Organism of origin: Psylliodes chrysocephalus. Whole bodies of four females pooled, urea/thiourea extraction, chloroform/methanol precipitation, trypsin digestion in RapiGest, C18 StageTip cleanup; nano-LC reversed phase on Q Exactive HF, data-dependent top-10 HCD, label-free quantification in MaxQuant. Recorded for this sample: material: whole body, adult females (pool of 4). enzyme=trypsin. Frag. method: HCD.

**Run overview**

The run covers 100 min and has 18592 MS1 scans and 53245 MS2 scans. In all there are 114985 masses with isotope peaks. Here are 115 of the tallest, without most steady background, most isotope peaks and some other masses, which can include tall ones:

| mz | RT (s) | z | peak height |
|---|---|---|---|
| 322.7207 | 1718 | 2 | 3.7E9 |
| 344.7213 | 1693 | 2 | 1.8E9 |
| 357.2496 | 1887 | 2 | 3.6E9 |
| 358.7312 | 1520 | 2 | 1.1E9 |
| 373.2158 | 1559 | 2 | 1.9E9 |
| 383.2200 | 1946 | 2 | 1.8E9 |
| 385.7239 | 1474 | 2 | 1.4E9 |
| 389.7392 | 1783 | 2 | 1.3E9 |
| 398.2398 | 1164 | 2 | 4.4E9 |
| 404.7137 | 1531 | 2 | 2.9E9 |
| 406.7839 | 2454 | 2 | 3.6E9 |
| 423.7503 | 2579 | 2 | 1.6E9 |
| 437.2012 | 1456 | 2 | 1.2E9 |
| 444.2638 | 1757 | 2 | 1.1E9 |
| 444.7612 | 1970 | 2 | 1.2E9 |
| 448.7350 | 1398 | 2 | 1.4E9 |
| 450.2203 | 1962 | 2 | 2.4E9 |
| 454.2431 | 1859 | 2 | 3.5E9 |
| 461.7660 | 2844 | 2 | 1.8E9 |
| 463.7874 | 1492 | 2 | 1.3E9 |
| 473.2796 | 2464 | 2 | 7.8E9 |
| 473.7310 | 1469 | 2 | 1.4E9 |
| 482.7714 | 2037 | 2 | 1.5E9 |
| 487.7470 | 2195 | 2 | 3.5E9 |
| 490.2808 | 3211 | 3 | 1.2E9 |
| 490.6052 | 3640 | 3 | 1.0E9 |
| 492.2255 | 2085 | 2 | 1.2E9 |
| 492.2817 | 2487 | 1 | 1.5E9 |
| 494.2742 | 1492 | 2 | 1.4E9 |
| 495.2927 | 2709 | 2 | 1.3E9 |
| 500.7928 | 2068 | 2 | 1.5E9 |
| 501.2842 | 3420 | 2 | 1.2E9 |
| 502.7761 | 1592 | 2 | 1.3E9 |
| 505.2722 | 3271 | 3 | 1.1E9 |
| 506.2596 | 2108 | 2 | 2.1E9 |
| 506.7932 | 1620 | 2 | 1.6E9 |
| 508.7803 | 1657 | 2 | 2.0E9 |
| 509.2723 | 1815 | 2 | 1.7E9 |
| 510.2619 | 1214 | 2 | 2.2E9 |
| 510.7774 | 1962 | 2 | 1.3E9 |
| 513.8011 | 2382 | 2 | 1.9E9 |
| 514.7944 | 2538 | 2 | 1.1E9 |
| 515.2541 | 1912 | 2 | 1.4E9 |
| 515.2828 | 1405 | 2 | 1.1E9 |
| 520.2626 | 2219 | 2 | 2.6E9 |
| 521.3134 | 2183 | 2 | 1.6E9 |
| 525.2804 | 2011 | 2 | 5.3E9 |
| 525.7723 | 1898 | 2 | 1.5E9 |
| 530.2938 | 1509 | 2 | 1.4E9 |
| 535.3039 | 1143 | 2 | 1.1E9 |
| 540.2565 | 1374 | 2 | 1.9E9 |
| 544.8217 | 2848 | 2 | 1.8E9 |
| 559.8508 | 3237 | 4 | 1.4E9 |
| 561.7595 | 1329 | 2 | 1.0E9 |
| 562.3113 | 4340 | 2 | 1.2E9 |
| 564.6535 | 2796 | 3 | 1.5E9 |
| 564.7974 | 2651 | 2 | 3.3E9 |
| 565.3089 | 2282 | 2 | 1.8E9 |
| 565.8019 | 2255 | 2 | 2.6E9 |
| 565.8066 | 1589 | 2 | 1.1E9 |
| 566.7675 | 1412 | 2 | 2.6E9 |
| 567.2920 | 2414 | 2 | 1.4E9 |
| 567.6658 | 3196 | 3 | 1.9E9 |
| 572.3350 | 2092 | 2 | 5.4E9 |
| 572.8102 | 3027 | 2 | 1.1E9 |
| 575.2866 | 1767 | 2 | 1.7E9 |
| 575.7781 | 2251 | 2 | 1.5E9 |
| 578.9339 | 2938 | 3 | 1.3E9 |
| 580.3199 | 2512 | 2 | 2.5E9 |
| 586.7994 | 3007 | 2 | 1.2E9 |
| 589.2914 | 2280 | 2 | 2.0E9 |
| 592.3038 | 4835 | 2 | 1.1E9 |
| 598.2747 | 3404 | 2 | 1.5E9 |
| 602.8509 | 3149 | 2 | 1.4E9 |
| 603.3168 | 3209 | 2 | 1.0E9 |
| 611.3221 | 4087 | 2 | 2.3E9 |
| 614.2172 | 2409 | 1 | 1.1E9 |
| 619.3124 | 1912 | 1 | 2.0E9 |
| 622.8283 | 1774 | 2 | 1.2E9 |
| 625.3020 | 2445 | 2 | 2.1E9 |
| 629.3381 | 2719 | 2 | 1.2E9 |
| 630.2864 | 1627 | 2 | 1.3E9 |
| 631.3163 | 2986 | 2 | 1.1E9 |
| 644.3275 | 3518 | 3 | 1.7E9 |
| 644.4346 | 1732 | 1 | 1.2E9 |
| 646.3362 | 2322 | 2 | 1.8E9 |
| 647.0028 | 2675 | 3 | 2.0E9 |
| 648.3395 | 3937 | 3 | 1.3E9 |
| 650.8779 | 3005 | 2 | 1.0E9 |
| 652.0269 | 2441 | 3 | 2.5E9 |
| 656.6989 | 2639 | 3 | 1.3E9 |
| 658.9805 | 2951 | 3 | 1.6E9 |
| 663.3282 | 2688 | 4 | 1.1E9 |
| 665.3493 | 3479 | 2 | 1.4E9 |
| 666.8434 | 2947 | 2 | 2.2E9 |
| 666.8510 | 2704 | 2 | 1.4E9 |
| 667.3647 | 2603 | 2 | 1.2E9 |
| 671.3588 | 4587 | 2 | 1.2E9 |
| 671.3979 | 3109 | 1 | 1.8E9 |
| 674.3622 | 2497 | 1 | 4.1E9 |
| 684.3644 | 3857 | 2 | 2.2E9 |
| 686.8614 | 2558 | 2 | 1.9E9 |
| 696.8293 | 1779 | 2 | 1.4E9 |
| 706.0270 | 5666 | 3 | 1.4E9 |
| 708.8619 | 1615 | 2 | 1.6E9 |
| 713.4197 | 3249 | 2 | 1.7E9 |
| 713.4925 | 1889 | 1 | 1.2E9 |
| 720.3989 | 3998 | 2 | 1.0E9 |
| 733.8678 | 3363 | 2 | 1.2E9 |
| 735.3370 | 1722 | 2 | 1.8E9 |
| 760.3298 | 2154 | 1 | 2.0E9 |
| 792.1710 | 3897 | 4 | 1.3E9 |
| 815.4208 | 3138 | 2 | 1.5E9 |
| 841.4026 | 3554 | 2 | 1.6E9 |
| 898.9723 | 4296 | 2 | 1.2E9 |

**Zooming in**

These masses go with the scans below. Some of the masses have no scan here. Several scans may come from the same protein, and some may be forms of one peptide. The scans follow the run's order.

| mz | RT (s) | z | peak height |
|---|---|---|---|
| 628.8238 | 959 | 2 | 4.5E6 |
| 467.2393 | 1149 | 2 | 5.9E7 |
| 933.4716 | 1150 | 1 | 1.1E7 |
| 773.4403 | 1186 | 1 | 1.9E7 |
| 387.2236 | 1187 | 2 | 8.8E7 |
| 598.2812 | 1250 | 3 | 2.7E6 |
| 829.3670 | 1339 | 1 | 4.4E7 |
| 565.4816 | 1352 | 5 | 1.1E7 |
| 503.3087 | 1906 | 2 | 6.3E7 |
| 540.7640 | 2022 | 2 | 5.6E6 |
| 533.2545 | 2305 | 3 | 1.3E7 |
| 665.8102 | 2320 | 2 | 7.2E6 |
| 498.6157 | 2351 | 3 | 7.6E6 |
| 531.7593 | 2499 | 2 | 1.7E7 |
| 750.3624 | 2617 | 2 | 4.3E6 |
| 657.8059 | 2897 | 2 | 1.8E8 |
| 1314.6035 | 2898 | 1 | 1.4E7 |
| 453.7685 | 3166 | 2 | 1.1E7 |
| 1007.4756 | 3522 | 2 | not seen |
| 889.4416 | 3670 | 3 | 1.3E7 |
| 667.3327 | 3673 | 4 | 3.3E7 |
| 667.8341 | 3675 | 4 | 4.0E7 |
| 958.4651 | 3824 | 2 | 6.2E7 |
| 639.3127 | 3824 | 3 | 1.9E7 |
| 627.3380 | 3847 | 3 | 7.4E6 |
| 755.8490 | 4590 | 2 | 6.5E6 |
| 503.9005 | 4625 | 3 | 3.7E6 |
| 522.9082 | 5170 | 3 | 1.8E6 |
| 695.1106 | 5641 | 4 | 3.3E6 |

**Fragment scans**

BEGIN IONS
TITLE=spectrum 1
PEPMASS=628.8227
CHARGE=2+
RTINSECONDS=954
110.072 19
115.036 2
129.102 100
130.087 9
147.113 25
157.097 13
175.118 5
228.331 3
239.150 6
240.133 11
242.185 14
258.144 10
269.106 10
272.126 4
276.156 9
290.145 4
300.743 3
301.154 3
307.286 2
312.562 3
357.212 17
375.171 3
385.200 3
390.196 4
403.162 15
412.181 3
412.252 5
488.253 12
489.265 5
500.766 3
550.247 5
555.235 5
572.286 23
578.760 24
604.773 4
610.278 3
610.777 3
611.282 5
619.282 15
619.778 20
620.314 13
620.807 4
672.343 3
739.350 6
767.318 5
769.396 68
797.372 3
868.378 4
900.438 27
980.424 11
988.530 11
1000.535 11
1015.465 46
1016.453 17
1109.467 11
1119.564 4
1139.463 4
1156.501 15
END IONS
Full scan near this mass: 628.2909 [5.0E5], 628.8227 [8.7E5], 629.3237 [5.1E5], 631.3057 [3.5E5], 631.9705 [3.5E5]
First choice: LKDMPTNANPR
Match confidence: 80%
Competing matches: none
Source protein: glutamate dehydrogenase [NAD(P)(+)] (PSYICH_LOCUS13718, A0A9P0D849), if the peptide is right
Annotated peaks: 175.118 is y1; 672.343 is y6; 769.396 is y7; 385.200 is y7++; 900.438 is y8; 1015.465 is y9; 572.286 is y10++; 242.185 is b2; 357.212 is b3; 488.253 is b4; 620.314 is parent-NH3++; 375.171 is int. KDM

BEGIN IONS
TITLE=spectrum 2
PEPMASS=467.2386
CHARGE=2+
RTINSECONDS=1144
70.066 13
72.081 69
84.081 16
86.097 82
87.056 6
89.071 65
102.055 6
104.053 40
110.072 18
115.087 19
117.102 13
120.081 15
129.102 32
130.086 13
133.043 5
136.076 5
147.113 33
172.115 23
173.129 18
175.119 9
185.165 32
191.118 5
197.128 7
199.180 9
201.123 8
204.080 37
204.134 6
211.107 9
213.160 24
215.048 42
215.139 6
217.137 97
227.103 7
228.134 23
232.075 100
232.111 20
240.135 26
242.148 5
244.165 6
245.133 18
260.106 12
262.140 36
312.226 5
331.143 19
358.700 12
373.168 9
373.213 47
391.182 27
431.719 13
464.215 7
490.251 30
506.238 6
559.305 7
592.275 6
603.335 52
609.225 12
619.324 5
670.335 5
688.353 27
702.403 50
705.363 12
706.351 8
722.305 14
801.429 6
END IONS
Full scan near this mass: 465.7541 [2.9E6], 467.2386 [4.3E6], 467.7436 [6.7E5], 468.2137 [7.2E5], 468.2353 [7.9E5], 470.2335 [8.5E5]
First choice: AC(+57.02)VLVEDK
Match confidence: 99%
Competing matches: none
Source protein: glutamate dehydrogenase [NAD(P)(+)] (PSYICH_LOCUS13718, A0A9P0D849)
Annotated peaks: 147.113 is y1; 262.140 is y2; 391.182 is y3; 490.251 is y4; 603.335 is y5; 702.403 is y6; 431.719 is y7++; 232.075 is b2; 331.143 is b3; 129.102 is y1-H2O; 130.086 is y1-NH3; 373.168 is y3-H2O; 204.080 is a2; 185.165 is int. VL-CO; 213.160 is int. VL; 232.111 is int. C(+57.02)V-CO; 260.106 is int. C(+57.02)V; 312.226 is int. VLV; 72.081 is immonium V; 84.081 is immonium K-NH3; 86.097 is immonium L/I; 102.055 is immonium E; 133.043 is immonium C(cam)

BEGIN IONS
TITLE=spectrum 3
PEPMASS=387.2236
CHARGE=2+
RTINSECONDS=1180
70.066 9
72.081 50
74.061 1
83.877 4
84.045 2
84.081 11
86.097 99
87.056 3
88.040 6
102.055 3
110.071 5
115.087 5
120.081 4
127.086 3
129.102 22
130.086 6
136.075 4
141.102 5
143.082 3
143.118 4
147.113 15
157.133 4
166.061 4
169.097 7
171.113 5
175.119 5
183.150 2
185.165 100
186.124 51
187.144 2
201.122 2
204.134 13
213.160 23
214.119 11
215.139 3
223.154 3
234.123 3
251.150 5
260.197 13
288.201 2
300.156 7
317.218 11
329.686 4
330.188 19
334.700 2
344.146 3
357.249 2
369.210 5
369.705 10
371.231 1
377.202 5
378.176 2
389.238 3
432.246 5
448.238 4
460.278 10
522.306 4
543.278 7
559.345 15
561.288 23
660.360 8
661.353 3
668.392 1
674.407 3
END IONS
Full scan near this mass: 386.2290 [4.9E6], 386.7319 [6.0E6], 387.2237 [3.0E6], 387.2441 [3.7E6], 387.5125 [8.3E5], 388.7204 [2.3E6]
First choice: LVEDLGK
Match confidence: 99%
Competing matches: none
Source protein: glutamate dehydrogenase [NAD(P)(+)] (PSYICH_LOCUS13718, A0A9P0D849)
Annotated peaks: 147.113 is y1; 204.134 is y2; 317.218 is y3; 432.246 is y4; 561.288 is y5; 660.360 is y6; 213.160 is b2; 129.102 is y1-H2O; 130.086 is y1-NH3; 186.124 is y2-H2O; 543.278 is y5-H2O; 185.165 is a2; 143.118 is int. LG-CO; 171.113 is int. LG; 344.146 is int. VED; 72.081 is immonium V; 84.045 is immonium E-H2O; 84.081 is immonium K-NH3; 86.097 is immonium L/I; 88.040 is immonium D; 102.055 is immonium E

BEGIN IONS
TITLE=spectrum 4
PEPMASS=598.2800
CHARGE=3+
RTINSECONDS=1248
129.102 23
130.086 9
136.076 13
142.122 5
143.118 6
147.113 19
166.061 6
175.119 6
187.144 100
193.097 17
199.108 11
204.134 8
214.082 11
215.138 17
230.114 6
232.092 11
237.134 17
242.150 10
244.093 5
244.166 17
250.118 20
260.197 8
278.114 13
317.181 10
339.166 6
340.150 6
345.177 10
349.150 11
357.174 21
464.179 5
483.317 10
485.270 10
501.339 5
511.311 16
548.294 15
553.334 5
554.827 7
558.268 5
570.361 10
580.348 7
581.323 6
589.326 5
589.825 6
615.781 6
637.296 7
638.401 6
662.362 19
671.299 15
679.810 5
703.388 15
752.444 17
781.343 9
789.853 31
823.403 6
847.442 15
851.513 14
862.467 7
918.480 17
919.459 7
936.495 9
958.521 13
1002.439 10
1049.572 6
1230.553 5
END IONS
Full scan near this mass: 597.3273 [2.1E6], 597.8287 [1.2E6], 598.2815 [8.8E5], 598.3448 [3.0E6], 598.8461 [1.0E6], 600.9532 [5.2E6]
First choice: TIGYQDINNHAC(+57.02)TTGK
Match confidence: 99%
Competing matches: none
Source protein: glutamate dehydrogenase [NAD(P)(+)] (PSYICH_LOCUS13718, A0A9P0D849)
Annotated peaks: 147.113 is y1; 204.134 is y2; 637.296 is y6; 1002.439 is y9; 558.268 is y10++; 1230.553 is y11; 615.781 is y11++; 679.810 is y12++; 789.853 is y14++; 215.138 is b2; 129.102 is y1-H2O; 130.086 is y1-NH3; 671.299 is y12-NH3++; 781.343 is y14-NH3++; 187.144 is a2; 244.166 is a3; 349.150 is int. GYQ; 357.174 is int. QDI; 464.179 is int. GYQD; 136.076 is immonium Y

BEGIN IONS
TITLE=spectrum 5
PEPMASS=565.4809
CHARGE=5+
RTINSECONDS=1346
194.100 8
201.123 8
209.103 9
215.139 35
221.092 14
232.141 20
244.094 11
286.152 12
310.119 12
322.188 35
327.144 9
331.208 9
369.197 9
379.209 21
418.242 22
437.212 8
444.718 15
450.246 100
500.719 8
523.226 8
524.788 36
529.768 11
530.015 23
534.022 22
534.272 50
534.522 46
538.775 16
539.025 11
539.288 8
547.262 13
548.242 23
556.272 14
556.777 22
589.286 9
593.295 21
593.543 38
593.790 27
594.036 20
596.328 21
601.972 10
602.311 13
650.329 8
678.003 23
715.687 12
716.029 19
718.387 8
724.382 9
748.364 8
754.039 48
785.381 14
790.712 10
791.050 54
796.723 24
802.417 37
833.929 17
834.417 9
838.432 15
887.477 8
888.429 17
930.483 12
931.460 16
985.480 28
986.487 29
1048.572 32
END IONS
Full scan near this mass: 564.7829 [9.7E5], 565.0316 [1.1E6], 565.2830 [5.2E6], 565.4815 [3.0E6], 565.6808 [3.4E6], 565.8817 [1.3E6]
First choice: TIGYQDINNHAC(+57.02)TTGKPINQGGIHGR selected as M+1
Match confidence: 90%
Competing matches: none
Source protein: glutamate dehydrogenase [NAD(P)(+)] (PSYICH_LOCUS13718, A0A9P0D849)
Annotated peaks: 232.141 is y2; 369.197 is y3; 596.328 is y6; 724.382 is y7; 838.432 is y8; 1048.572 is y10; 524.788 is y10++; 718.387 is y14++; 833.929 is y16++; 601.972 is y17+++; 678.003 is y19+++; 715.687 is y20+++; 754.039 is y21+++; 796.723 is y22+++; 215.139 is b2; 602.311 is y17+++ isotope

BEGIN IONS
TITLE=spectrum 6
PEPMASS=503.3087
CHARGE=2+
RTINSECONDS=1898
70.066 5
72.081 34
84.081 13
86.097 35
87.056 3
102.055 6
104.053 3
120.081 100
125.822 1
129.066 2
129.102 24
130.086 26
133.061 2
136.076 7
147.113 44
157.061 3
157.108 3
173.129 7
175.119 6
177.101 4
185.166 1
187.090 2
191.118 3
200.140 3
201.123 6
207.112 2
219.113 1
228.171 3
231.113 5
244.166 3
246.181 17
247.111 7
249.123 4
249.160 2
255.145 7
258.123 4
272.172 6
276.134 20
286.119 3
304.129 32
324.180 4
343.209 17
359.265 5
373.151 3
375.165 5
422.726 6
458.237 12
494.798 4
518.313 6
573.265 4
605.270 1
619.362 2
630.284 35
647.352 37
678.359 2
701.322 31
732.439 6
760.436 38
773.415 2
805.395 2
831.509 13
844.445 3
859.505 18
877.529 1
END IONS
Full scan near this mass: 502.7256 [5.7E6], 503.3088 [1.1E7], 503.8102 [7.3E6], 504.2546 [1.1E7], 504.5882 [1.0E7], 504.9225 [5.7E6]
First choice: RFTLELVK
Match confidence: 95%
Competing matches: none
Source protein: glutamate dehydrogenase [NAD(P)(+)] (PSYICH_LOCUS13718, A0A9P0D849)
Annotated peaks: 147.113 is y1; 246.181 is y2; 359.265 is y3; 518.313 is b4; 647.352 is b5; 324.180 is b5++; 760.436 is b6; 859.505 is b7; 129.102 is y1-H2O; 130.086 is y1-NH3; 228.171 is y2-H2O; 343.209 is y6-NH3++; 732.439 is a6; 831.509 is a7; 494.798 is parent-NH3++; 231.113 is int. FT-H2O; 249.123 is int. FT; 72.081 is immonium V; 84.081 is immonium K-NH3; 86.097 is immonium L/I; 102.055 is immonium E; 120.081 is immonium F

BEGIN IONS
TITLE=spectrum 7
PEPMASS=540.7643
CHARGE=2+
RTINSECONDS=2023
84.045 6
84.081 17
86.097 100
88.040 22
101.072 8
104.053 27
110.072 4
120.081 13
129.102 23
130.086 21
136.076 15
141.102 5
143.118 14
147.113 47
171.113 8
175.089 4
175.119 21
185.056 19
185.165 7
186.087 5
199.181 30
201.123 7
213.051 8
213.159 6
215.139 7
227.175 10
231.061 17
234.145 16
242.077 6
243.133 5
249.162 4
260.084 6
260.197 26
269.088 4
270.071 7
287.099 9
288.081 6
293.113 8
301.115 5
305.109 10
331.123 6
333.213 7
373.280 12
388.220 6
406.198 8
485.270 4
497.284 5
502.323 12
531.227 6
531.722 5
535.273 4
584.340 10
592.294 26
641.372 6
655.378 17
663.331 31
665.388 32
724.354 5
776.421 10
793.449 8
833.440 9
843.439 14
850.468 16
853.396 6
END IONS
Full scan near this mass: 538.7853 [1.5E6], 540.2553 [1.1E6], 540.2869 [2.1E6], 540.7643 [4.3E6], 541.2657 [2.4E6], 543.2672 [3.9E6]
First choice: DN(+0.98)GQYEIIK
Match confidence: 95%
Competing matches: none
Source protein: glutamate dehydrogenase [NAD(P)(+)] (PSYICH_LOCUS13718, A0A9P0D849)
Annotated peaks: 147.113 is y1; 260.197 is y2; 373.280 is y3; 502.323 is y4; 665.388 is y5; 793.449 is y6; 850.468 is y7; 231.061 is b2; 288.081 is b3; 129.102 is y1-H2O; 130.086 is y1-NH3; 776.421 is y6-NH3; 388.220 is y6-H2O++; 833.440 is y7-NH3; 213.051 is b2-H2O; 270.071 is b3-H2O; 88.040 is a1; 186.087 is int. GQ; 199.181 is int. II-CO; 215.139 is int. EI-CO; 227.175 is int. II; 243.133 is int. EI; 293.113 is int. YE; 301.115 is int. N(+0.98)GQ; 406.198 is int. YEI; 84.045 is immonium E-H2O; 84.081 is immonium K-NH3; 86.097 is immonium L/I; 101.072 is immonium Q; 136.076 is immonium Y

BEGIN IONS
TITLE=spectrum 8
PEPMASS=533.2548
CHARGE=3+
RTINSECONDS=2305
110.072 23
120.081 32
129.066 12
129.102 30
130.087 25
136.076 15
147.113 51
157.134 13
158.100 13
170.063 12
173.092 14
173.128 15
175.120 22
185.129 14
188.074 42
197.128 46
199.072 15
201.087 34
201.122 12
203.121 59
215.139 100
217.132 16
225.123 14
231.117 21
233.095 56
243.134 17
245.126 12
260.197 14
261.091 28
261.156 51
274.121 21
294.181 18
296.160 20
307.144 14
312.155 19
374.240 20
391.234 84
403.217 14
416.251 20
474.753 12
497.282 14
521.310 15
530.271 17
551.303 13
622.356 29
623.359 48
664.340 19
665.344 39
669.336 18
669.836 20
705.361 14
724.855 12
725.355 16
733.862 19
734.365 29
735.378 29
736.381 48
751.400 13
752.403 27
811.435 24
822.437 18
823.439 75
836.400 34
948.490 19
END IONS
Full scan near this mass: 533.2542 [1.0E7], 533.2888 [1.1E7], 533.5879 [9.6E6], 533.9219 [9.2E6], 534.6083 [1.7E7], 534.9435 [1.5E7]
First choice: MENFQHSYGLPFK
Match confidence: 99%
Competing matches: none
Source protein: Trifunctional enzyme subunit alpha, mitochondrial (PSYICH_LOCUS4018, A0A9P0CMP8)
Annotated peaks: 147.113 is y1; 294.181 is y2; 391.234 is y3; 811.435 is y7; 948.490 is y8; 474.753 is y8++; 669.336 is y11++; 733.862 is y12++; 261.091 is b2; 129.102 is y1-H2O; 130.087 is y1-NH3; 530.271 is y9-NH3++; 724.855 is y12-H2O++; 233.095 is a2; 110.072 is immonium H; 120.081 is immonium F; 136.076 is immonium Y; 669.836 is y11++ isotope; 725.355 is y12-H2O++ isotope; 734.365 is y12++ isotope

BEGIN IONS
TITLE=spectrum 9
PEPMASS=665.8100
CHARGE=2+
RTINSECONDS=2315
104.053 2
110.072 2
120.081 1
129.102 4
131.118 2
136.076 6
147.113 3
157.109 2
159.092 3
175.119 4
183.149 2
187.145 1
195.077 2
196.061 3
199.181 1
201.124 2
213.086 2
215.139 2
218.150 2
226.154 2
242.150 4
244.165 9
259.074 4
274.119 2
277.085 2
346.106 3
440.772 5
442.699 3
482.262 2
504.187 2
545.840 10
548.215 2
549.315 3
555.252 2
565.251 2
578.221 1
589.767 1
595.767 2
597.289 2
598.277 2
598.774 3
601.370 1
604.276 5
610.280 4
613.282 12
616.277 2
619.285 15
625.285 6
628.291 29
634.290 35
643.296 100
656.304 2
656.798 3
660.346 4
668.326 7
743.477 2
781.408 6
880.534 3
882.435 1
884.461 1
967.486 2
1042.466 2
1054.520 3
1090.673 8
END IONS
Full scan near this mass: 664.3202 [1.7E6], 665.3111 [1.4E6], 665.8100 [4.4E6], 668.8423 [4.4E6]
First choice: EM(+15.99)SWLADTYAK
Match confidence: 90%
Competing matches: none
Source protein: glutamate dehydrogenase [NAD(P)(+)] (PSYICH_LOCUS13718, A0A9P0D849)
Annotated peaks: 147.113 is y1; 218.150 is y2; 482.262 is y4; 597.289 is y5; 668.326 is y6; 781.408 is y7; 967.486 is y8; 1054.520 is y9; 277.085 is b2; 129.102 is y1-H2O; 201.124 is y2-NH3; 213.086 is b2-CH4SO; 259.074 is b2-H2O; 346.106 is b3-H2O; 656.798 is parent-H2O++; 104.053 is immonium M; 136.076 is immonium Y; 159.092 is immonium W

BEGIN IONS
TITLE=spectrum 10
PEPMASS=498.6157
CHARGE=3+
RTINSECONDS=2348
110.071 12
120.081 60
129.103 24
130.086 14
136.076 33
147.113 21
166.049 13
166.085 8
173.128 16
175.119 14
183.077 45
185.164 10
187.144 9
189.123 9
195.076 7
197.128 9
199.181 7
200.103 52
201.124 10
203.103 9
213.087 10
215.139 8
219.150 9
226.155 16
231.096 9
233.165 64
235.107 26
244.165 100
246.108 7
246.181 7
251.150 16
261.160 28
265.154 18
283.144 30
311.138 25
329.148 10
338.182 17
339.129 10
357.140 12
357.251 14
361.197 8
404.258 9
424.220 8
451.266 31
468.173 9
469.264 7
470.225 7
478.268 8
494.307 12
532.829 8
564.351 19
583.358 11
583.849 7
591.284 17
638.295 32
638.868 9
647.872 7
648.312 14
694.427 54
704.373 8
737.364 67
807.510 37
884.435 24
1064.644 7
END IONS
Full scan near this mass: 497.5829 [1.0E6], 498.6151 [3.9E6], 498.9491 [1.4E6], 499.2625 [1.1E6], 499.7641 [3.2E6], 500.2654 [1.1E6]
First choice: AQETGSIISLHLPK
Match confidence: 99%
Competing matches: none
Source protein: Serine/threonine-protein phosphatase PGAM5, mitochondrial (PSYICH_LOCUS9132, A0A9P0CTH6)
Annotated peaks: 147.113 is y1; 244.165 is y2; 357.251 is y3; 494.307 is y4; 694.427 is y6; 807.510 is y7; 404.258 is y7++; 1064.644 is y10; 532.829 is y10++; 583.358 is y11++; 647.872 is y12++; 200.103 is b2; 329.148 is b3; 129.103 is y1-H2O; 130.086 is y1-NH3; 226.155 is y2-H2O; 638.868 is y12-H2O++; 183.077 is b2-NH3; 311.138 is b3-H2O; 246.108 is int. TGS; 338.182 is int. SLH; 451.266 is int. ISLH; 110.071 is immonium H
Likely co-fragmented peptide: LFVC(+57.02)SFPK/2 at m/z 499.26, with 261.160 is b2; 478.268 is y4; 638.295 is y5; 737.364 is y6; 884.435 is y7

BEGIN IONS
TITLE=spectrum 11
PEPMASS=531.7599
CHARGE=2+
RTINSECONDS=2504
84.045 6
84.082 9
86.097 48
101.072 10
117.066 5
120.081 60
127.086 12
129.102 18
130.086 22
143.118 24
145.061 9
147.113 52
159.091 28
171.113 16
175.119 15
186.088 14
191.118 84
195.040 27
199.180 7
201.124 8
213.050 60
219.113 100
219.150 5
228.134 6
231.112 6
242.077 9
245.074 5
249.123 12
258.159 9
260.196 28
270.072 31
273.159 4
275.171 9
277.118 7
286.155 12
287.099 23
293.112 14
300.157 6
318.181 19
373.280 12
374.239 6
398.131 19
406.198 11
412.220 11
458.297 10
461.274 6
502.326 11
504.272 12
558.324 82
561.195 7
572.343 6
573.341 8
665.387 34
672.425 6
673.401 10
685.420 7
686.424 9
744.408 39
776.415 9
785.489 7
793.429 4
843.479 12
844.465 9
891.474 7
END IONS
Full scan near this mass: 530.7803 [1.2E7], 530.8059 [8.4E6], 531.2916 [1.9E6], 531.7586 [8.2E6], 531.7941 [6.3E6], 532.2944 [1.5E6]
Relative to scan 7, this peptide measures about 18.01 Da lighter. Recurring here: that scan's y1, y2, y3, y4 and y5. Moved by the same mass: scan 7's b2 to 213.050, b3 to 270.072.
First choice: DN(-17.03)GQYEIIK
Match confidence: 65%
Competing matches: DNGQ(-17.03)YEIIK [5%]
The doubt is over which residue is modified.
Source protein: glutamate dehydrogenase [NAD(P)(+)] (PSYICH_LOCUS13718, A0A9P0D849), if the peptide is right
Annotated peaks (top candidate): 147.113 is y1; 260.196 is y2; 373.280 is y3; 502.326 is y4; 665.387 is y5; 213.050 is b2; 270.072 is b3; 398.131 is b4; 561.195 is b5; 129.102 is y1-H2O; 130.086 is y1-NH3; 776.415 is y6-NH3; 195.040 is b2-H2O; 242.077 is a3; 406.198 is int. YEI; 84.045 is immonium E-H2O; 84.082 is immonium K-NH3; 86.097 is immonium L/I; 101.072 is immonium Q

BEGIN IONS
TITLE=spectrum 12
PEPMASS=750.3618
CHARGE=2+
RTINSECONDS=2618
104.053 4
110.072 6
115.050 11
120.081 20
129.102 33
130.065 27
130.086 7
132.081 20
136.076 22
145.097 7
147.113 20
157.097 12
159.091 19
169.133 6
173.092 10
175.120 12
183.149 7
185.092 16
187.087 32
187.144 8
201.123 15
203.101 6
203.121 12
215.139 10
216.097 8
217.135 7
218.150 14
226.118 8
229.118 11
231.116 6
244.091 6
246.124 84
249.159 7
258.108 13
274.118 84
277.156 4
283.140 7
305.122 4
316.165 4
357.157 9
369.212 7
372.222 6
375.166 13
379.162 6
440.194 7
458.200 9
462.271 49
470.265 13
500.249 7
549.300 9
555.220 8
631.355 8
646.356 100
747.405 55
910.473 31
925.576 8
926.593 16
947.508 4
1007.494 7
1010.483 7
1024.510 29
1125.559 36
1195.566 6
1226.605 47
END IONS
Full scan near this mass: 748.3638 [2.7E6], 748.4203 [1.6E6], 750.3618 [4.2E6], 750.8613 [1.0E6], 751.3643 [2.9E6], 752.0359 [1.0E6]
First choice: SWTTNYTPSPFAK
Match confidence: 99%
Competing matches: none
Source protein: Serine/threonine-protein phosphatase PGAM5, mitochondrial (PSYICH_LOCUS9132, A0A9P0CTH6)
Annotated peaks: 147.113 is y1; 218.150 is y2; 462.271 is y4; 549.300 is y5; 646.356 is y6; 747.405 is y7; 910.473 is y8; 1024.510 is y9; 1125.559 is y10; 1226.605 is y11; 274.118 is b2; 375.166 is b3; 129.102 is y1-H2O; 130.086 is y1-NH3; 201.123 is y2-NH3; 357.157 is b3-H2O; 458.200 is b4-H2O; 246.124 is a2; 157.097 is int. PS-CO; 185.092 is int. PS; 203.101 is int. TT; 216.097 is int. TN; 316.165 is int. PFA; 379.162 is int. TNY; 500.249 is int. PSPFA; 120.081 is immonium F; 136.076 is immonium Y; 159.091 is immonium W

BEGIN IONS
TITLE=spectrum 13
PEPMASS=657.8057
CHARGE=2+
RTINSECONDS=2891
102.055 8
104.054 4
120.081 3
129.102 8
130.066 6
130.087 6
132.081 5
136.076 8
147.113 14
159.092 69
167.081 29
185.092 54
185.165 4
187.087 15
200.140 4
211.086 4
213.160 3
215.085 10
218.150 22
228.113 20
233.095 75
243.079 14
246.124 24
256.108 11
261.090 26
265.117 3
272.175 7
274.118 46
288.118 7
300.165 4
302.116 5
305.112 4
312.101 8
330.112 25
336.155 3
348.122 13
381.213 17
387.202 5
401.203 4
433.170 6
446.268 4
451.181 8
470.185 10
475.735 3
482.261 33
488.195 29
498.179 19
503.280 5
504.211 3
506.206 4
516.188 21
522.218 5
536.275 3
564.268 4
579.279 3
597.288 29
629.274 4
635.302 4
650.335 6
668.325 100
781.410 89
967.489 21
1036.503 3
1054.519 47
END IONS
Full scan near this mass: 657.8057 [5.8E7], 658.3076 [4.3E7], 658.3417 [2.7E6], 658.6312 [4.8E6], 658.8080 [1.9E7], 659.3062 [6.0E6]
Against scan 9, this peptide measures about 16.01 Da lighter. Shared peaks include scan 9's y1, y2, y4, y5, y6, y7, y8 and y9.
First choice: EMSWLADTYAK
Match confidence: 99%
Competing matches: none
Source protein: glutamate dehydrogenase [NAD(P)(+)] (PSYICH_LOCUS13718, A0A9P0D849)
Annotated peaks: 147.113 is y1; 218.150 is y2; 381.213 is y3; 482.261 is y4; 597.288 is y5; 668.325 is y6; 781.410 is y7; 967.489 is y8; 1054.519 is y9; 261.090 is b2; 348.122 is b3; 129.102 is y1-H2O; 130.087 is y1-NH3; 200.140 is y2-H2O; 579.279 is y5-H2O; 475.735 is y8-NH3++; 1036.503 is y9-H2O; 243.079 is b2-H2O; 330.112 is b3-H2O; 516.188 is b4-H2O; 629.274 is b5-H2O; 102.055 is a1; 233.095 is a2; 246.124 is int. SW-CO; 256.108 is int. SW-H2O; 265.117 is int. TY; 274.118 is int. SW; 288.118 is int. ADT; 336.155 is int. TYA; 387.202 is int. SWL; 401.203 is int. LADT; 451.181 is int. ADTY; 104.054 is immonium M; 136.076 is immonium Y; 159.092 is immonium W

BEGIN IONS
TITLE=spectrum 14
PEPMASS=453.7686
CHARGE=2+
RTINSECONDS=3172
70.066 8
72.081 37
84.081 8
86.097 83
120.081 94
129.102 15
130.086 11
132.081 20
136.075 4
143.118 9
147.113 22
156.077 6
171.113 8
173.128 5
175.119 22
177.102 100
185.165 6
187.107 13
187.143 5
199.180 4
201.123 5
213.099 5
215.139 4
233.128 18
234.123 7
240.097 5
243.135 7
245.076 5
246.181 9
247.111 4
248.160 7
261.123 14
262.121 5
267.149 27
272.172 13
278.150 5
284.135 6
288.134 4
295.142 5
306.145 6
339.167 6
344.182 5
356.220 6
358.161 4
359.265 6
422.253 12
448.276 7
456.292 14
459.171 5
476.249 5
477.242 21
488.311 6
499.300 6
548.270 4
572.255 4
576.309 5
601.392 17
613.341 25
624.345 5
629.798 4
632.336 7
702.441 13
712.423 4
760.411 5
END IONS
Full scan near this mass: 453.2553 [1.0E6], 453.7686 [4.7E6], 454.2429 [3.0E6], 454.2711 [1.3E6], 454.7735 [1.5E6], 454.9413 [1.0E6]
Relative to scan 6, the neutral mass is about 99.08 Da lighter. Recurring here: scan 6's y1, y2 and y3. Shifted by that mass: that scan's b5 to 548.270 (b4 here).
First choice: (+57.02)-FTLELVK
Match confidence: 70%
Competing matches: none
Source protein: glutamate dehydrogenase [NAD(P)(+)] (PSYICH_LOCUS13718, A0A9P0D849), if the peptide is right
Annotated peaks: 147.113 is y1; 246.181 is y2; 359.265 is y3; 488.311 is y4; 601.392 is y5; 702.441 is y6; 306.145 is b2; 548.270 is b4; 129.102 is y1-H2O; 130.086 is y1-NH3; 288.134 is b2-H2O; 177.102 is a1; 278.150 is a2; 187.143 is int. TL-CO; 215.139 is int. TL; 243.135 is int. LE; 344.182 is int. TLE; 356.220 is int. LEL; 72.081 is immonium V; 84.081 is immonium K-NH3; 86.097 is immonium L/I; 120.081 is immonium F

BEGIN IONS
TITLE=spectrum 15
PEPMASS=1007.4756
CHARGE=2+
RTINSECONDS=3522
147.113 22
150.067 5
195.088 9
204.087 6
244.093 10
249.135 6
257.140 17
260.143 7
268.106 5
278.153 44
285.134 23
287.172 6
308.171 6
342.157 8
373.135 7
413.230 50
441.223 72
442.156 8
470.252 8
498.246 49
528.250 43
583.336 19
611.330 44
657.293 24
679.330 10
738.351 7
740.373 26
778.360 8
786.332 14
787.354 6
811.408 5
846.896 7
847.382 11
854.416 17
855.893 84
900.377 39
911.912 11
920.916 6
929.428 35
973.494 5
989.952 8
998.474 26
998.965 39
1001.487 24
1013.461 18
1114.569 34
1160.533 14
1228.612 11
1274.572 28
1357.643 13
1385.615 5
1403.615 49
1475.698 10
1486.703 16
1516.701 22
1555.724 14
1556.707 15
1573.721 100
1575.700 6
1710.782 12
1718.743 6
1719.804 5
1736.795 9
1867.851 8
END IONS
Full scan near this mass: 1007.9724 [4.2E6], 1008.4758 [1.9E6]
First choice: GVFHGIENFINEESYMK
Match confidence: 99%
Competing matches: none
Source protein: glutamate dehydrogenase [NAD(P)(+)] (PSYICH_LOCUS13718, A0A9P0D849)
Annotated peaks: 147.113 is y1; 278.153 is y2; 528.250 is y4; 657.293 is y5; 786.332 is y6; 900.377 is y7; 1013.461 is y8; 1160.533 is y9; 1274.572 is y10; 1403.615 is y11; 1516.701 is y12; 1710.782 is y14; 855.893 is y14++; 929.428 is y15++; 441.223 is b4; 498.246 is b5; 611.330 is b6; 740.373 is b7; 854.416 is b8; 1001.487 is b9; 1114.569 is b10; 1228.612 is b11; 1357.643 is b12; 679.330 is b12++; 1486.703 is b13; 1573.721 is b14; 1736.795 is b15; 260.143 is y2-H2O; 1385.615 is y11-H2O; 846.896 is y14-H2O++; 847.382 is y14-NH3++; 920.916 is y15-NH3++; 1555.724 is b14-H2O; 1556.707 is b14-NH3; 778.360 is b14-H2O++; 413.230 is a4; 470.252 is a5; 583.336 is a6; 973.494 is a9; 998.474 is parent-H2O++; 998.965 is parent-NH3++; 195.088 is int. HG; 244.093 is int. EN; 257.140 is int. FH-CO; 285.134 is int. FH; 308.171 is int. HGI; 342.157 is int. FHG; 373.135 is int. NEE

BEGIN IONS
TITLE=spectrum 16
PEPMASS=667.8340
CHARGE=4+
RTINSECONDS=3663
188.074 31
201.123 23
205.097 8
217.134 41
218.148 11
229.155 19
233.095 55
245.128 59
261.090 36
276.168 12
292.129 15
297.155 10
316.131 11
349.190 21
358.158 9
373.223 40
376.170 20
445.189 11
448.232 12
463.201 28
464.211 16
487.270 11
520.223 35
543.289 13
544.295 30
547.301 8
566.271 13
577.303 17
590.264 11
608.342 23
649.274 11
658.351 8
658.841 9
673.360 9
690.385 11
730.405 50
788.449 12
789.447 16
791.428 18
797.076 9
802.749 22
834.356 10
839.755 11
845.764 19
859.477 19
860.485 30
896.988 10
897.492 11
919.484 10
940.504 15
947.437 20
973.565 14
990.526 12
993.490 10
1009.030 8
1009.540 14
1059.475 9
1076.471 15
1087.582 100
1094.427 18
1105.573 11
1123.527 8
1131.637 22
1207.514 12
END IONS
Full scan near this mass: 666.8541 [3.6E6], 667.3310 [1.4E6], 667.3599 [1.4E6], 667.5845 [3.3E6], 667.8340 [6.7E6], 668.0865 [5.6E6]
First choice: MENFQHSYGLPFKPAQTLLDMAK selected as M+2
Match confidence: 99%
Competing matches: none
Source protein: Trifunctional enzyme subunit alpha, mitochondrial (PSYICH_LOCUS4018, A0A9P0CMP8)
Annotated peaks: 218.148 is y2; 349.190 is y3; 464.211 is y4; 577.303 is y5; 690.385 is y6; 791.428 is y7; 919.484 is y8; 990.526 is y9; 1087.582 is y10; 544.295 is y10++; 608.342 is y11++; 730.405 is y13++; 487.270 is y13+++; 896.988 is y16++; 940.504 is y17++; 1009.030 is y18++; 802.749 is y21+++; 845.764 is y22+++; 261.090 is b2; 1094.427 is b9; 1207.514 is b10; 201.123 is y2-NH3; 673.360 is y6-NH3; 233.095 is a2; 217.134 is int. PF-CO; 245.128 is int. PF; 276.168 is int. FK; 297.155 is int. PAQ; 373.223 is int. PFK; 897.492 is y16++ isotope; 1009.540 is y18++ isotope

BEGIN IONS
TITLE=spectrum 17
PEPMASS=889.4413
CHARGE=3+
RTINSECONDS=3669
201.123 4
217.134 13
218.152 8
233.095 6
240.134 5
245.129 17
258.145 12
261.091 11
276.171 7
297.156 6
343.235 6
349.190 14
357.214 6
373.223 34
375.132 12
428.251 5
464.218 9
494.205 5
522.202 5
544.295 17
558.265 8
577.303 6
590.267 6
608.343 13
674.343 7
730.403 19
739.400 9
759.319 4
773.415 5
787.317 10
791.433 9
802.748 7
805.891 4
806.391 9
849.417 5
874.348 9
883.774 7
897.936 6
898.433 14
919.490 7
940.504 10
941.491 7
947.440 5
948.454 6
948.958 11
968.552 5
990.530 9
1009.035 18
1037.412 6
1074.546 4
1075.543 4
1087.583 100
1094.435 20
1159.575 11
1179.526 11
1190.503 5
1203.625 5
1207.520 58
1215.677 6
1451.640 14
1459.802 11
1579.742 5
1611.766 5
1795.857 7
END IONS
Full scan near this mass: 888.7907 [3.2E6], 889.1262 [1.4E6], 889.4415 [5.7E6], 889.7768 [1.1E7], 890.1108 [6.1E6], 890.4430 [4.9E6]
Against scan 8, the neutral mass is about 1068.56 Da heavier. The peaks in common include that scan's b2. Moved by the same mass, divided by the ion's charge: scan 8's y1 to 1215.677 (y11 here), y3 to 1459.802 (y13 here), y8++ to 1009.035 (y18++ here), y11++ to 1203.625 (y21++ here).
First choice: MENFQHSYGLPFKPAQTLLDMAK
Match confidence: 99%
Competing matches: none
Source protein: Trifunctional enzyme subunit alpha, mitochondrial (PSYICH_LOCUS4018, A0A9P0CMP8)
Annotated peaks: 218.152 is y2; 349.190 is y3; 464.218 is y4; 577.303 is y5; 791.433 is y7; 919.490 is y8; 990.530 is y9; 1087.583 is y10; 544.295 is y10++; 1215.677 is y11; 608.343 is y11++; 1459.802 is y13; 730.403 is y13++; 940.504 is y17++; 1009.035 is y18++; 1203.625 is y21++; 802.748 is y21+++; 261.091 is b2; 375.132 is b3; 522.202 is b4; 787.317 is b6; 874.348 is b7; 1037.412 is b8; 1094.435 is b9; 1207.520 is b10; 1451.640 is b12; 1579.742 is b13; 1159.575 is b20++; 201.123 is y2-NH3; 773.415 is y7-H2O; 1190.503 is b10-NH3; 233.095 is a2; 494.205 is a4; 1179.526 is a10; 883.774 is parent-NH3+++; 217.134 is int. PF-CO; 245.129 is int. PF; 276.171 is int. FK; 297.156 is int. PAQ; 373.223 is int. PFK

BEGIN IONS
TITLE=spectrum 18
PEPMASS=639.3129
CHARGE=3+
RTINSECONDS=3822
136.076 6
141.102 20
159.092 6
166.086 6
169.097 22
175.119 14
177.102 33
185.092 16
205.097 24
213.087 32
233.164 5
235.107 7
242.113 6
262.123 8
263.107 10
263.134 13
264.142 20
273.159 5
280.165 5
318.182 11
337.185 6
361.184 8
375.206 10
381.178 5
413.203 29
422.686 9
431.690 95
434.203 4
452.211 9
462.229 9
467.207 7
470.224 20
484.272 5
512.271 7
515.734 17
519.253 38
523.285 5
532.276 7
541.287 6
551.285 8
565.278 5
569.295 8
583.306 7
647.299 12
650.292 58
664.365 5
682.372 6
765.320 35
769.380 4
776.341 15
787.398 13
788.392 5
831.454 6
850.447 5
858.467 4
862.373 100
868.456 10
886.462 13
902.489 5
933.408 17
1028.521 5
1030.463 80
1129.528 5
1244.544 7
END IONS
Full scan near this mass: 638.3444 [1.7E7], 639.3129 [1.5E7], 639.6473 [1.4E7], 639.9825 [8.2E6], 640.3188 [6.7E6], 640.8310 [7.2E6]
First choice: GFIGPSIDVPAPDMGTGER
Match confidence: 99%
Competing matches: none
Source protein: glutamate dehydrogenase [NAD(P)(+)] (PSYICH_LOCUS13718, A0A9P0D849)
Annotated peaks: 175.119 is y1; 361.184 is y3; 462.229 is y4; 519.253 is y5; 650.292 is y6; 765.320 is y7; 862.373 is y8; 431.690 is y8++; 933.408 is y9; 467.207 is y9++; 1030.463 is y10; 515.734 is y10++; 1129.528 is y11; 205.097 is b2; 318.182 is b3; 375.206 is b4; 787.398 is b8; 886.462 is b9; 422.686 is y8-H2O++; 769.380 is b8-H2O; 868.456 is b9-H2O; 177.102 is a2; 858.467 is a9; 141.102 is int. PA-CO; 169.097 is int. PA; 185.092 is int. PS; 213.087 is int. PD; 242.113 is int. GPS; 381.178 is int. PAPD; 413.203 is int. PSID; 512.271 is int. PSIDV

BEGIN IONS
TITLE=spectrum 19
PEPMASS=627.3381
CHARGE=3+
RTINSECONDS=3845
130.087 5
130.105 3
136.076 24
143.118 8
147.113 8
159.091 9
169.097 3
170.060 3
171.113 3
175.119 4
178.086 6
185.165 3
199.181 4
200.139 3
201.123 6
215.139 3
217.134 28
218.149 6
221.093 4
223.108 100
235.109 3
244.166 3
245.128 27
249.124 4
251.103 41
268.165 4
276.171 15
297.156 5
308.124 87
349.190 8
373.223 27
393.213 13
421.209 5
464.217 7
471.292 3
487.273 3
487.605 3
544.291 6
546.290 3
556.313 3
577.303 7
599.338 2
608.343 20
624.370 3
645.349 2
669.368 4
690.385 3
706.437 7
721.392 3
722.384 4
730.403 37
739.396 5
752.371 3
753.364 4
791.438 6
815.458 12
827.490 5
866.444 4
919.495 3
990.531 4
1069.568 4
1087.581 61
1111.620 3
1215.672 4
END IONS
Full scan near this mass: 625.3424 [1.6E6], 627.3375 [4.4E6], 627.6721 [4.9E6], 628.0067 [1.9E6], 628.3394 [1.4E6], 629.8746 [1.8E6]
Compared with scan 17, this peptide measures about 786.31 Da lighter. The peaks in common include scan 17's y7, y8, y9, y10, y10++, y11, y11++ and y13++. Moved by the same mass: scan 17's b8 to 251.103 (b2 here), b9 to 308.124 (b3 here), b10 to 421.209 (b4 here).
First choice: SYGLPFKPAQTLLDMAK
Match confidence: 99%
Competing matches: none
Source protein: Trifunctional enzyme subunit alpha, mitochondrial (PSYICH_LOCUS4018, A0A9P0CMP8)
Annotated peaks: 147.113 is y1; 218.149 is y2; 349.190 is y3; 464.217 is y4; 577.303 is y5; 690.385 is y6; 791.438 is y7; 919.495 is y8; 990.531 is y9; 1087.581 is y10; 544.291 is y10++; 1215.672 is y11; 608.343 is y11++; 730.403 is y13++; 815.458 is y15++; 251.103 is b2; 308.124 is b3; 421.209 is b4; 130.087 is y1-NH3; 200.139 is y2-H2O; 201.123 is y2-NH3; 1069.568 is y10-H2O; 599.338 is y11-H2O++; 721.392 is y13-H2O++; 223.108 is a2; 393.213 is a4; 143.118 is int. GL-CO; 169.097 is int. PA; 171.113 is int. GL; 215.139 is int. TL; 217.134 is int. PF-CO; 221.093 is int. YG; 245.128 is int. PF; 268.165 is int. GLP; 276.171 is int. FK; 297.156 is int. PAQ; 373.223 is int. PFK; 624.370 is int. PAQTLL; 669.368 is int. PFKPAQ; 136.076 is immonium Y

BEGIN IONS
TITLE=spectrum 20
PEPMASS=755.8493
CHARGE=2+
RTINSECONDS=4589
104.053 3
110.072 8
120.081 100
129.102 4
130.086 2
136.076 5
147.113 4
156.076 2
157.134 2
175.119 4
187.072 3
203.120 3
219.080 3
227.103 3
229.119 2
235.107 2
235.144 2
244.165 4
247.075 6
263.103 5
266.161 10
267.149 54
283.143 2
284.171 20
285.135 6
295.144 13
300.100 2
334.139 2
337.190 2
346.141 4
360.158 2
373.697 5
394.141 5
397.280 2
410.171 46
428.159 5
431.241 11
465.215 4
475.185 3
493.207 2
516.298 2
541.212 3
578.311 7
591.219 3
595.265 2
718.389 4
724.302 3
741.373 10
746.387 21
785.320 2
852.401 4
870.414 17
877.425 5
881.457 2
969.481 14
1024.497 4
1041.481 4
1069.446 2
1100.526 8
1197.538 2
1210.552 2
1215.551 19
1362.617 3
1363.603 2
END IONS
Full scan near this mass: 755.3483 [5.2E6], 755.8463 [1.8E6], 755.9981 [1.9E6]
First choice: FFDMVEYFFHK selected as M+1
Match confidence: 99%
Competing matches: none
Source protein: glutamate dehydrogenase [NAD(P)(+)] (PSYICH_LOCUS13718, A0A9P0D849)
Annotated peaks: 147.113 is y1; 284.171 is y2; 431.241 is y3; 578.311 is y4; 741.373 is y5; 870.414 is y6; 969.481 is y7; 1100.526 is y8; 1215.551 is y9; 1362.617 is y10; 295.144 is b2; 410.171 is b3; 541.212 is b4; 129.102 is y1-H2O; 130.086 is y1-NH3; 266.161 is y2-H2O; 852.401 is y6-H2O; 1197.538 is y9-H2O; 267.149 is a2; 219.080 is int. DM-CO; 229.119 is int. VE; 235.107 is int. FD-CO; 247.075 is int. DM; 263.103 is int. FD; 285.135 is int. FH; 346.141 is int. DMV; 360.158 is int. MVE; 394.141 is int. FDM; 475.185 is int. DMVE; 595.265 is int. YFFH; 104.053 is immonium M; 110.072 is immonium H; 120.081 is immonium F; 136.076 is immonium Y

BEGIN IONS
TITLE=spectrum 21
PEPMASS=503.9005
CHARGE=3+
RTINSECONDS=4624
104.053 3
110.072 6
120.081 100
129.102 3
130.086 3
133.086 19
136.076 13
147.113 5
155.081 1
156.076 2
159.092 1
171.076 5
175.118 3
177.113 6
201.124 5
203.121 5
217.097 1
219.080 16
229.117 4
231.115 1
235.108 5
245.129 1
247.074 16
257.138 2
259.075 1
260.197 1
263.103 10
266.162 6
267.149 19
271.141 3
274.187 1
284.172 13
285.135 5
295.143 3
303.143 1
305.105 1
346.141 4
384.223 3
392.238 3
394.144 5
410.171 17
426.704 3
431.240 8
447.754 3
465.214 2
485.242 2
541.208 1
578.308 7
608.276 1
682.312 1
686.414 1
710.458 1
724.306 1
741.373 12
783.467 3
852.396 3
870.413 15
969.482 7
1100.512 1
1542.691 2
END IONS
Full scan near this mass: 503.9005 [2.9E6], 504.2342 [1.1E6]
First choice: FFDMVEYFFHK
Match confidence: 99%
Competing matches: none
Source protein: glutamate dehydrogenase [NAD(P)(+)] (PSYICH_LOCUS13718, A0A9P0D849)
Annotated peaks: 147.113 is y1; 284.172 is y2; 431.240 is y3; 578.308 is y4; 741.373 is y5; 870.413 is y6; 969.482 is y7; 485.242 is y7++; 1100.512 is y8; 608.276 is y9++; 295.143 is b2; 410.171 is b3; 541.208 is b4; 129.102 is y1-H2O; 130.086 is y1-NH3; 266.162 is y2-H2O; 852.396 is y6-H2O; 426.704 is y6-H2O++; 267.149 is a2; 201.124 is int. VE-CO; 203.121 is int. MV-CO; 219.080 is int. DM-CO; 229.117 is int. VE; 231.115 is int. MV; 235.108 is int. FD-CO; 247.074 is int. DM; 257.138 is int. FH-CO; 263.103 is int. FD; 285.135 is int. FH; 346.141 is int. DMV; 394.144 is int. FDM; 104.053 is immonium M; 110.072 is immonium H; 120.081 is immonium F; 136.076 is immonium Y

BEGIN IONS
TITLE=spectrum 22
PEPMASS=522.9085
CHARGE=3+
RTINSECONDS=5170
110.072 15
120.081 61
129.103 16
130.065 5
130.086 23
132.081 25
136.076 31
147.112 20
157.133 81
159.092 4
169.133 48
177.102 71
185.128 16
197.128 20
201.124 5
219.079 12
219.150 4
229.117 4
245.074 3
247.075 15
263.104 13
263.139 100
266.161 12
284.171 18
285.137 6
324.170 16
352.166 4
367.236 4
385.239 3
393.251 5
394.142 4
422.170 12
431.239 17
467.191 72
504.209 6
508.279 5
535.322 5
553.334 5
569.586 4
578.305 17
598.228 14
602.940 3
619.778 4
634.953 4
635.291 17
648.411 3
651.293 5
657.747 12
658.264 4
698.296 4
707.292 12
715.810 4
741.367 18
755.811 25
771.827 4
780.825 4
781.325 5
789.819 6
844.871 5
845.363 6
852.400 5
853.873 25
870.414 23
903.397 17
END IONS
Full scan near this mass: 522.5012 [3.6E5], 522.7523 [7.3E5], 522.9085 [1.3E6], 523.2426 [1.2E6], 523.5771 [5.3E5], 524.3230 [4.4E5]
Compared with scan 21, this peptide measures about 57.02 Da heavier. Shared peaks include scan 21's y1, y2, y3, y4, y5 and y6. Shifted by that mass: scan 21's b2 to 352.166, b3 to 467.191, b4 to 598.228.
First choice: (+57.02)-FFDMVEYFFHK
Match confidence: 75%
Competing matches: none
Source protein: glutamate dehydrogenase [NAD(P)(+)] (PSYICH_LOCUS13718, A0A9P0D849), if the peptide is right
Annotated peaks: 147.112 is y1; 284.171 is y2; 431.239 is y3; 578.305 is y4; 741.367 is y5; 870.414 is y6; 352.166 is b2; 467.191 is b3; 598.228 is b4; 129.103 is y1-H2O; 130.086 is y1-NH3; 266.161 is y2-H2O; 852.400 is y6-H2O; 177.102 is a1; 324.170 is a2; 201.124 is int. VE-CO; 219.079 is int. DM-CO; 229.117 is int. VE; 247.075 is int. DM; 263.104 is int. FD; 394.142 is int. FDM; 110.072 is immonium H; 120.081 is immonium F; 136.076 is immonium Y

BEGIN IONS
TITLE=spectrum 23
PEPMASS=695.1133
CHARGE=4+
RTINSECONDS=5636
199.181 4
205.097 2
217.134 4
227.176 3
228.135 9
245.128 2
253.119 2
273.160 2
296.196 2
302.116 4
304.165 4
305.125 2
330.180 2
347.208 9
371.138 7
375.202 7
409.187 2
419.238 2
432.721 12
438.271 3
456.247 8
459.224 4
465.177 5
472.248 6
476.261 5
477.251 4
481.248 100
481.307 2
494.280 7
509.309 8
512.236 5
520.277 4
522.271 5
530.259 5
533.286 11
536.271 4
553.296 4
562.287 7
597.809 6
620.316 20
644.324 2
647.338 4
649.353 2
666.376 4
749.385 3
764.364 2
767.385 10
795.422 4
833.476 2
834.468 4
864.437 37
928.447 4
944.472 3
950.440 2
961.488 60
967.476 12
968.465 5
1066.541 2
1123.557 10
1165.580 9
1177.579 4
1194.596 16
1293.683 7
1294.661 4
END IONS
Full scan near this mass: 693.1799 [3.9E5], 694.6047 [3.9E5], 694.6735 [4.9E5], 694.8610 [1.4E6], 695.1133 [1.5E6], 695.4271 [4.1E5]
First choice: ILDNPLEGDVGAVFGLGFPPFSGGPFR selected as M+2
Match confidence: 99%
Competing matches: none
Source protein: Trifunctional enzyme subunit alpha, mitochondrial (PSYICH_LOCUS4018, A0A9P0CMP8)
Annotated peaks: 419.238 is y3; 476.261 is y4; 533.286 is y5; 620.316 is y6; 767.385 is y7; 864.437 is y8; 432.721 is y8++; 961.488 is y9; 481.248 is y9++; 1165.580 is y11; 227.176 is b2; 456.247 is b4; 553.296 is b5; 666.376 is b6; 795.422 is b7; 967.476 is b9; 1066.541 is b10; 1123.557 is b11; 1194.596 is b12; 1293.683 is b13; 749.385 is y7-H2O; 944.472 is y9-NH3; 472.248 is y9-H2O++; 536.271 is b5-NH3; 649.353 is b6-NH3; 950.440 is b9-NH3; 1177.579 is b12-NH3; 199.181 is a2; 205.097 is int. FG; 217.134 is int. FP-CO; 228.135 is int. VGA; 245.128 is int. FP; 304.165 is int. VFG; 375.202 is int. GAVF; 512.236 is int. PLEGD

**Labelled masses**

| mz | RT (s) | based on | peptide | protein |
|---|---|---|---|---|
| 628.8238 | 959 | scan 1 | LKDMPTNANPR (uncertain) | glutamate dehydrogenase [NAD(P)(+)] (A0A9P0D849), if the peptide is right |
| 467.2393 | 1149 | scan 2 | AC(+57.02)VLVEDK | glutamate dehydrogenase [NAD(P)(+)] (A0A9P0D849) |
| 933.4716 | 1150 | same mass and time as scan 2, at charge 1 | AC(+57.02)VLVEDK | glutamate dehydrogenase [NAD(P)(+)] (A0A9P0D849) |
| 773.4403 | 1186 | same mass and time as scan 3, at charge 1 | LVEDLGK | glutamate dehydrogenase [NAD(P)(+)] (A0A9P0D849) |
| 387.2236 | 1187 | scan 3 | LVEDLGK | glutamate dehydrogenase [NAD(P)(+)] (A0A9P0D849) |
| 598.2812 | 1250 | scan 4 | TIGYQDINNHAC(+57.02)TTGK | glutamate dehydrogenase [NAD(P)(+)] (A0A9P0D849) |
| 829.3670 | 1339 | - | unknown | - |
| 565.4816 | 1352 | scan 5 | TIGYQDINNHAC(+57.02)TTGKPINQGGIHGR selected as M+1 | glutamate dehydrogenase [NAD(P)(+)] (A0A9P0D849) |
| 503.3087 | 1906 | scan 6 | RFTLELVK | glutamate dehydrogenase [NAD(P)(+)] (A0A9P0D849) |
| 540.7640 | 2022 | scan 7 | DN(+0.98)GQYEIIK | glutamate dehydrogenase [NAD(P)(+)] (A0A9P0D849) |
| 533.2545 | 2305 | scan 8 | MENFQHSYGLPFK | Trifunctional enzyme subunit alpha, mitochondrial (A0A9P0CMP8) |
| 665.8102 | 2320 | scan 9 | EM(+15.99)SWLADTYAK | glutamate dehydrogenase [NAD(P)(+)] (A0A9P0D849) |
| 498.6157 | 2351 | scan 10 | AQETGSIISLHLPK | Serine/threonine-protein phosphatase PGAM5, mitochondrial (A0A9P0CTH6) |
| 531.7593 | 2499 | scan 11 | DN(-17.03)GQYEIIK (uncertain) | glutamate dehydrogenase [NAD(P)(+)] (A0A9P0D849), if the peptide is right |
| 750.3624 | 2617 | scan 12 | SWTTNYTPSPFAK | Serine/threonine-protein phosphatase PGAM5, mitochondrial (A0A9P0CTH6) |
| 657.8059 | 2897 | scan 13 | EMSWLADTYAK | glutamate dehydrogenase [NAD(P)(+)] (A0A9P0D849) |
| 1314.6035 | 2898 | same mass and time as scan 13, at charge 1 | EMSWLADTYAK | glutamate dehydrogenase [NAD(P)(+)] (A0A9P0D849) |
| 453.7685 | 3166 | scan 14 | (+57.02)-FTLELVK (uncertain) | glutamate dehydrogenase [NAD(P)(+)] (A0A9P0D849), if the peptide is right |
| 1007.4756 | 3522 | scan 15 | GVFHGIENFINEESYMK | glutamate dehydrogenase [NAD(P)(+)] (A0A9P0D849) |
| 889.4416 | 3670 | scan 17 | MENFQHSYGLPFKPAQTLLDMAK | Trifunctional enzyme subunit alpha, mitochondrial (A0A9P0CMP8) |
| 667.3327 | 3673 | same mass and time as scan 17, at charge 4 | MENFQHSYGLPFKPAQTLLDMAK | Trifunctional enzyme subunit alpha, mitochondrial (A0A9P0CMP8) |
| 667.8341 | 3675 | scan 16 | MENFQHSYGLPFKPAQTLLDMAK selected as M+2 | Trifunctional enzyme subunit alpha, mitochondrial (A0A9P0CMP8) |
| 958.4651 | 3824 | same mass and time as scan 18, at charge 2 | GFIGPSIDVPAPDMGTGER | glutamate dehydrogenase [NAD(P)(+)] (A0A9P0D849) |
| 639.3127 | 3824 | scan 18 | GFIGPSIDVPAPDMGTGER | glutamate dehydrogenase [NAD(P)(+)] (A0A9P0D849) |
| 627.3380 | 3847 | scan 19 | SYGLPFKPAQTLLDMAK | Trifunctional enzyme subunit alpha, mitochondrial (A0A9P0CMP8) |
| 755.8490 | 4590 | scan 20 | FFDMVEYFFHK selected as M+1 | glutamate dehydrogenase [NAD(P)(+)] (A0A9P0D849) |
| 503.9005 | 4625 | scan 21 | FFDMVEYFFHK | glutamate dehydrogenase [NAD(P)(+)] (A0A9P0D849) |
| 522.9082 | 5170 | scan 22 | (+57.02)-FFDMVEYFFHK (uncertain) | glutamate dehydrogenase [NAD(P)(+)] (A0A9P0D849), if the peptide is right |
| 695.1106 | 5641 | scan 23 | ILDNPLEGDVGAVFGLGFPPFSGGPFR selected as M+2 | Trifunctional enzyme subunit alpha, mitochondrial (A0A9P0CMP8) |

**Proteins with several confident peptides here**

- Scans 2, 3, 4, 5, 6, 7, 9, 13, 15, 18, 20 and 21: 10 peptides of glutamate dehydrogenase [NAD(P)(+)] (PSYICH_LOCUS13718, A0A9P0D849). These scans cover residues 59-84, 122-130, 201-208, 210-265 and 272-288 of its 553 residues. Scans 1, 11, 14 and 22 may belong here too.
- Scans 8, 16, 17, 19 and 23: 4 peptides of Trifunctional enzyme subunit alpha, mitochondrial (PSYICH_LOCUS4018, A0A9P0CMP8). These scans cover residues 687-713 and 727-749 of its 758 residues.
- Scans 10 and 12: 2 peptides of Serine/threonine-protein phosphatase PGAM5, mitochondrial (PSYICH_LOCUS9132, A0A9P0CTH6). These scans cover residues 34-46 and 142-155 of its 279 residues.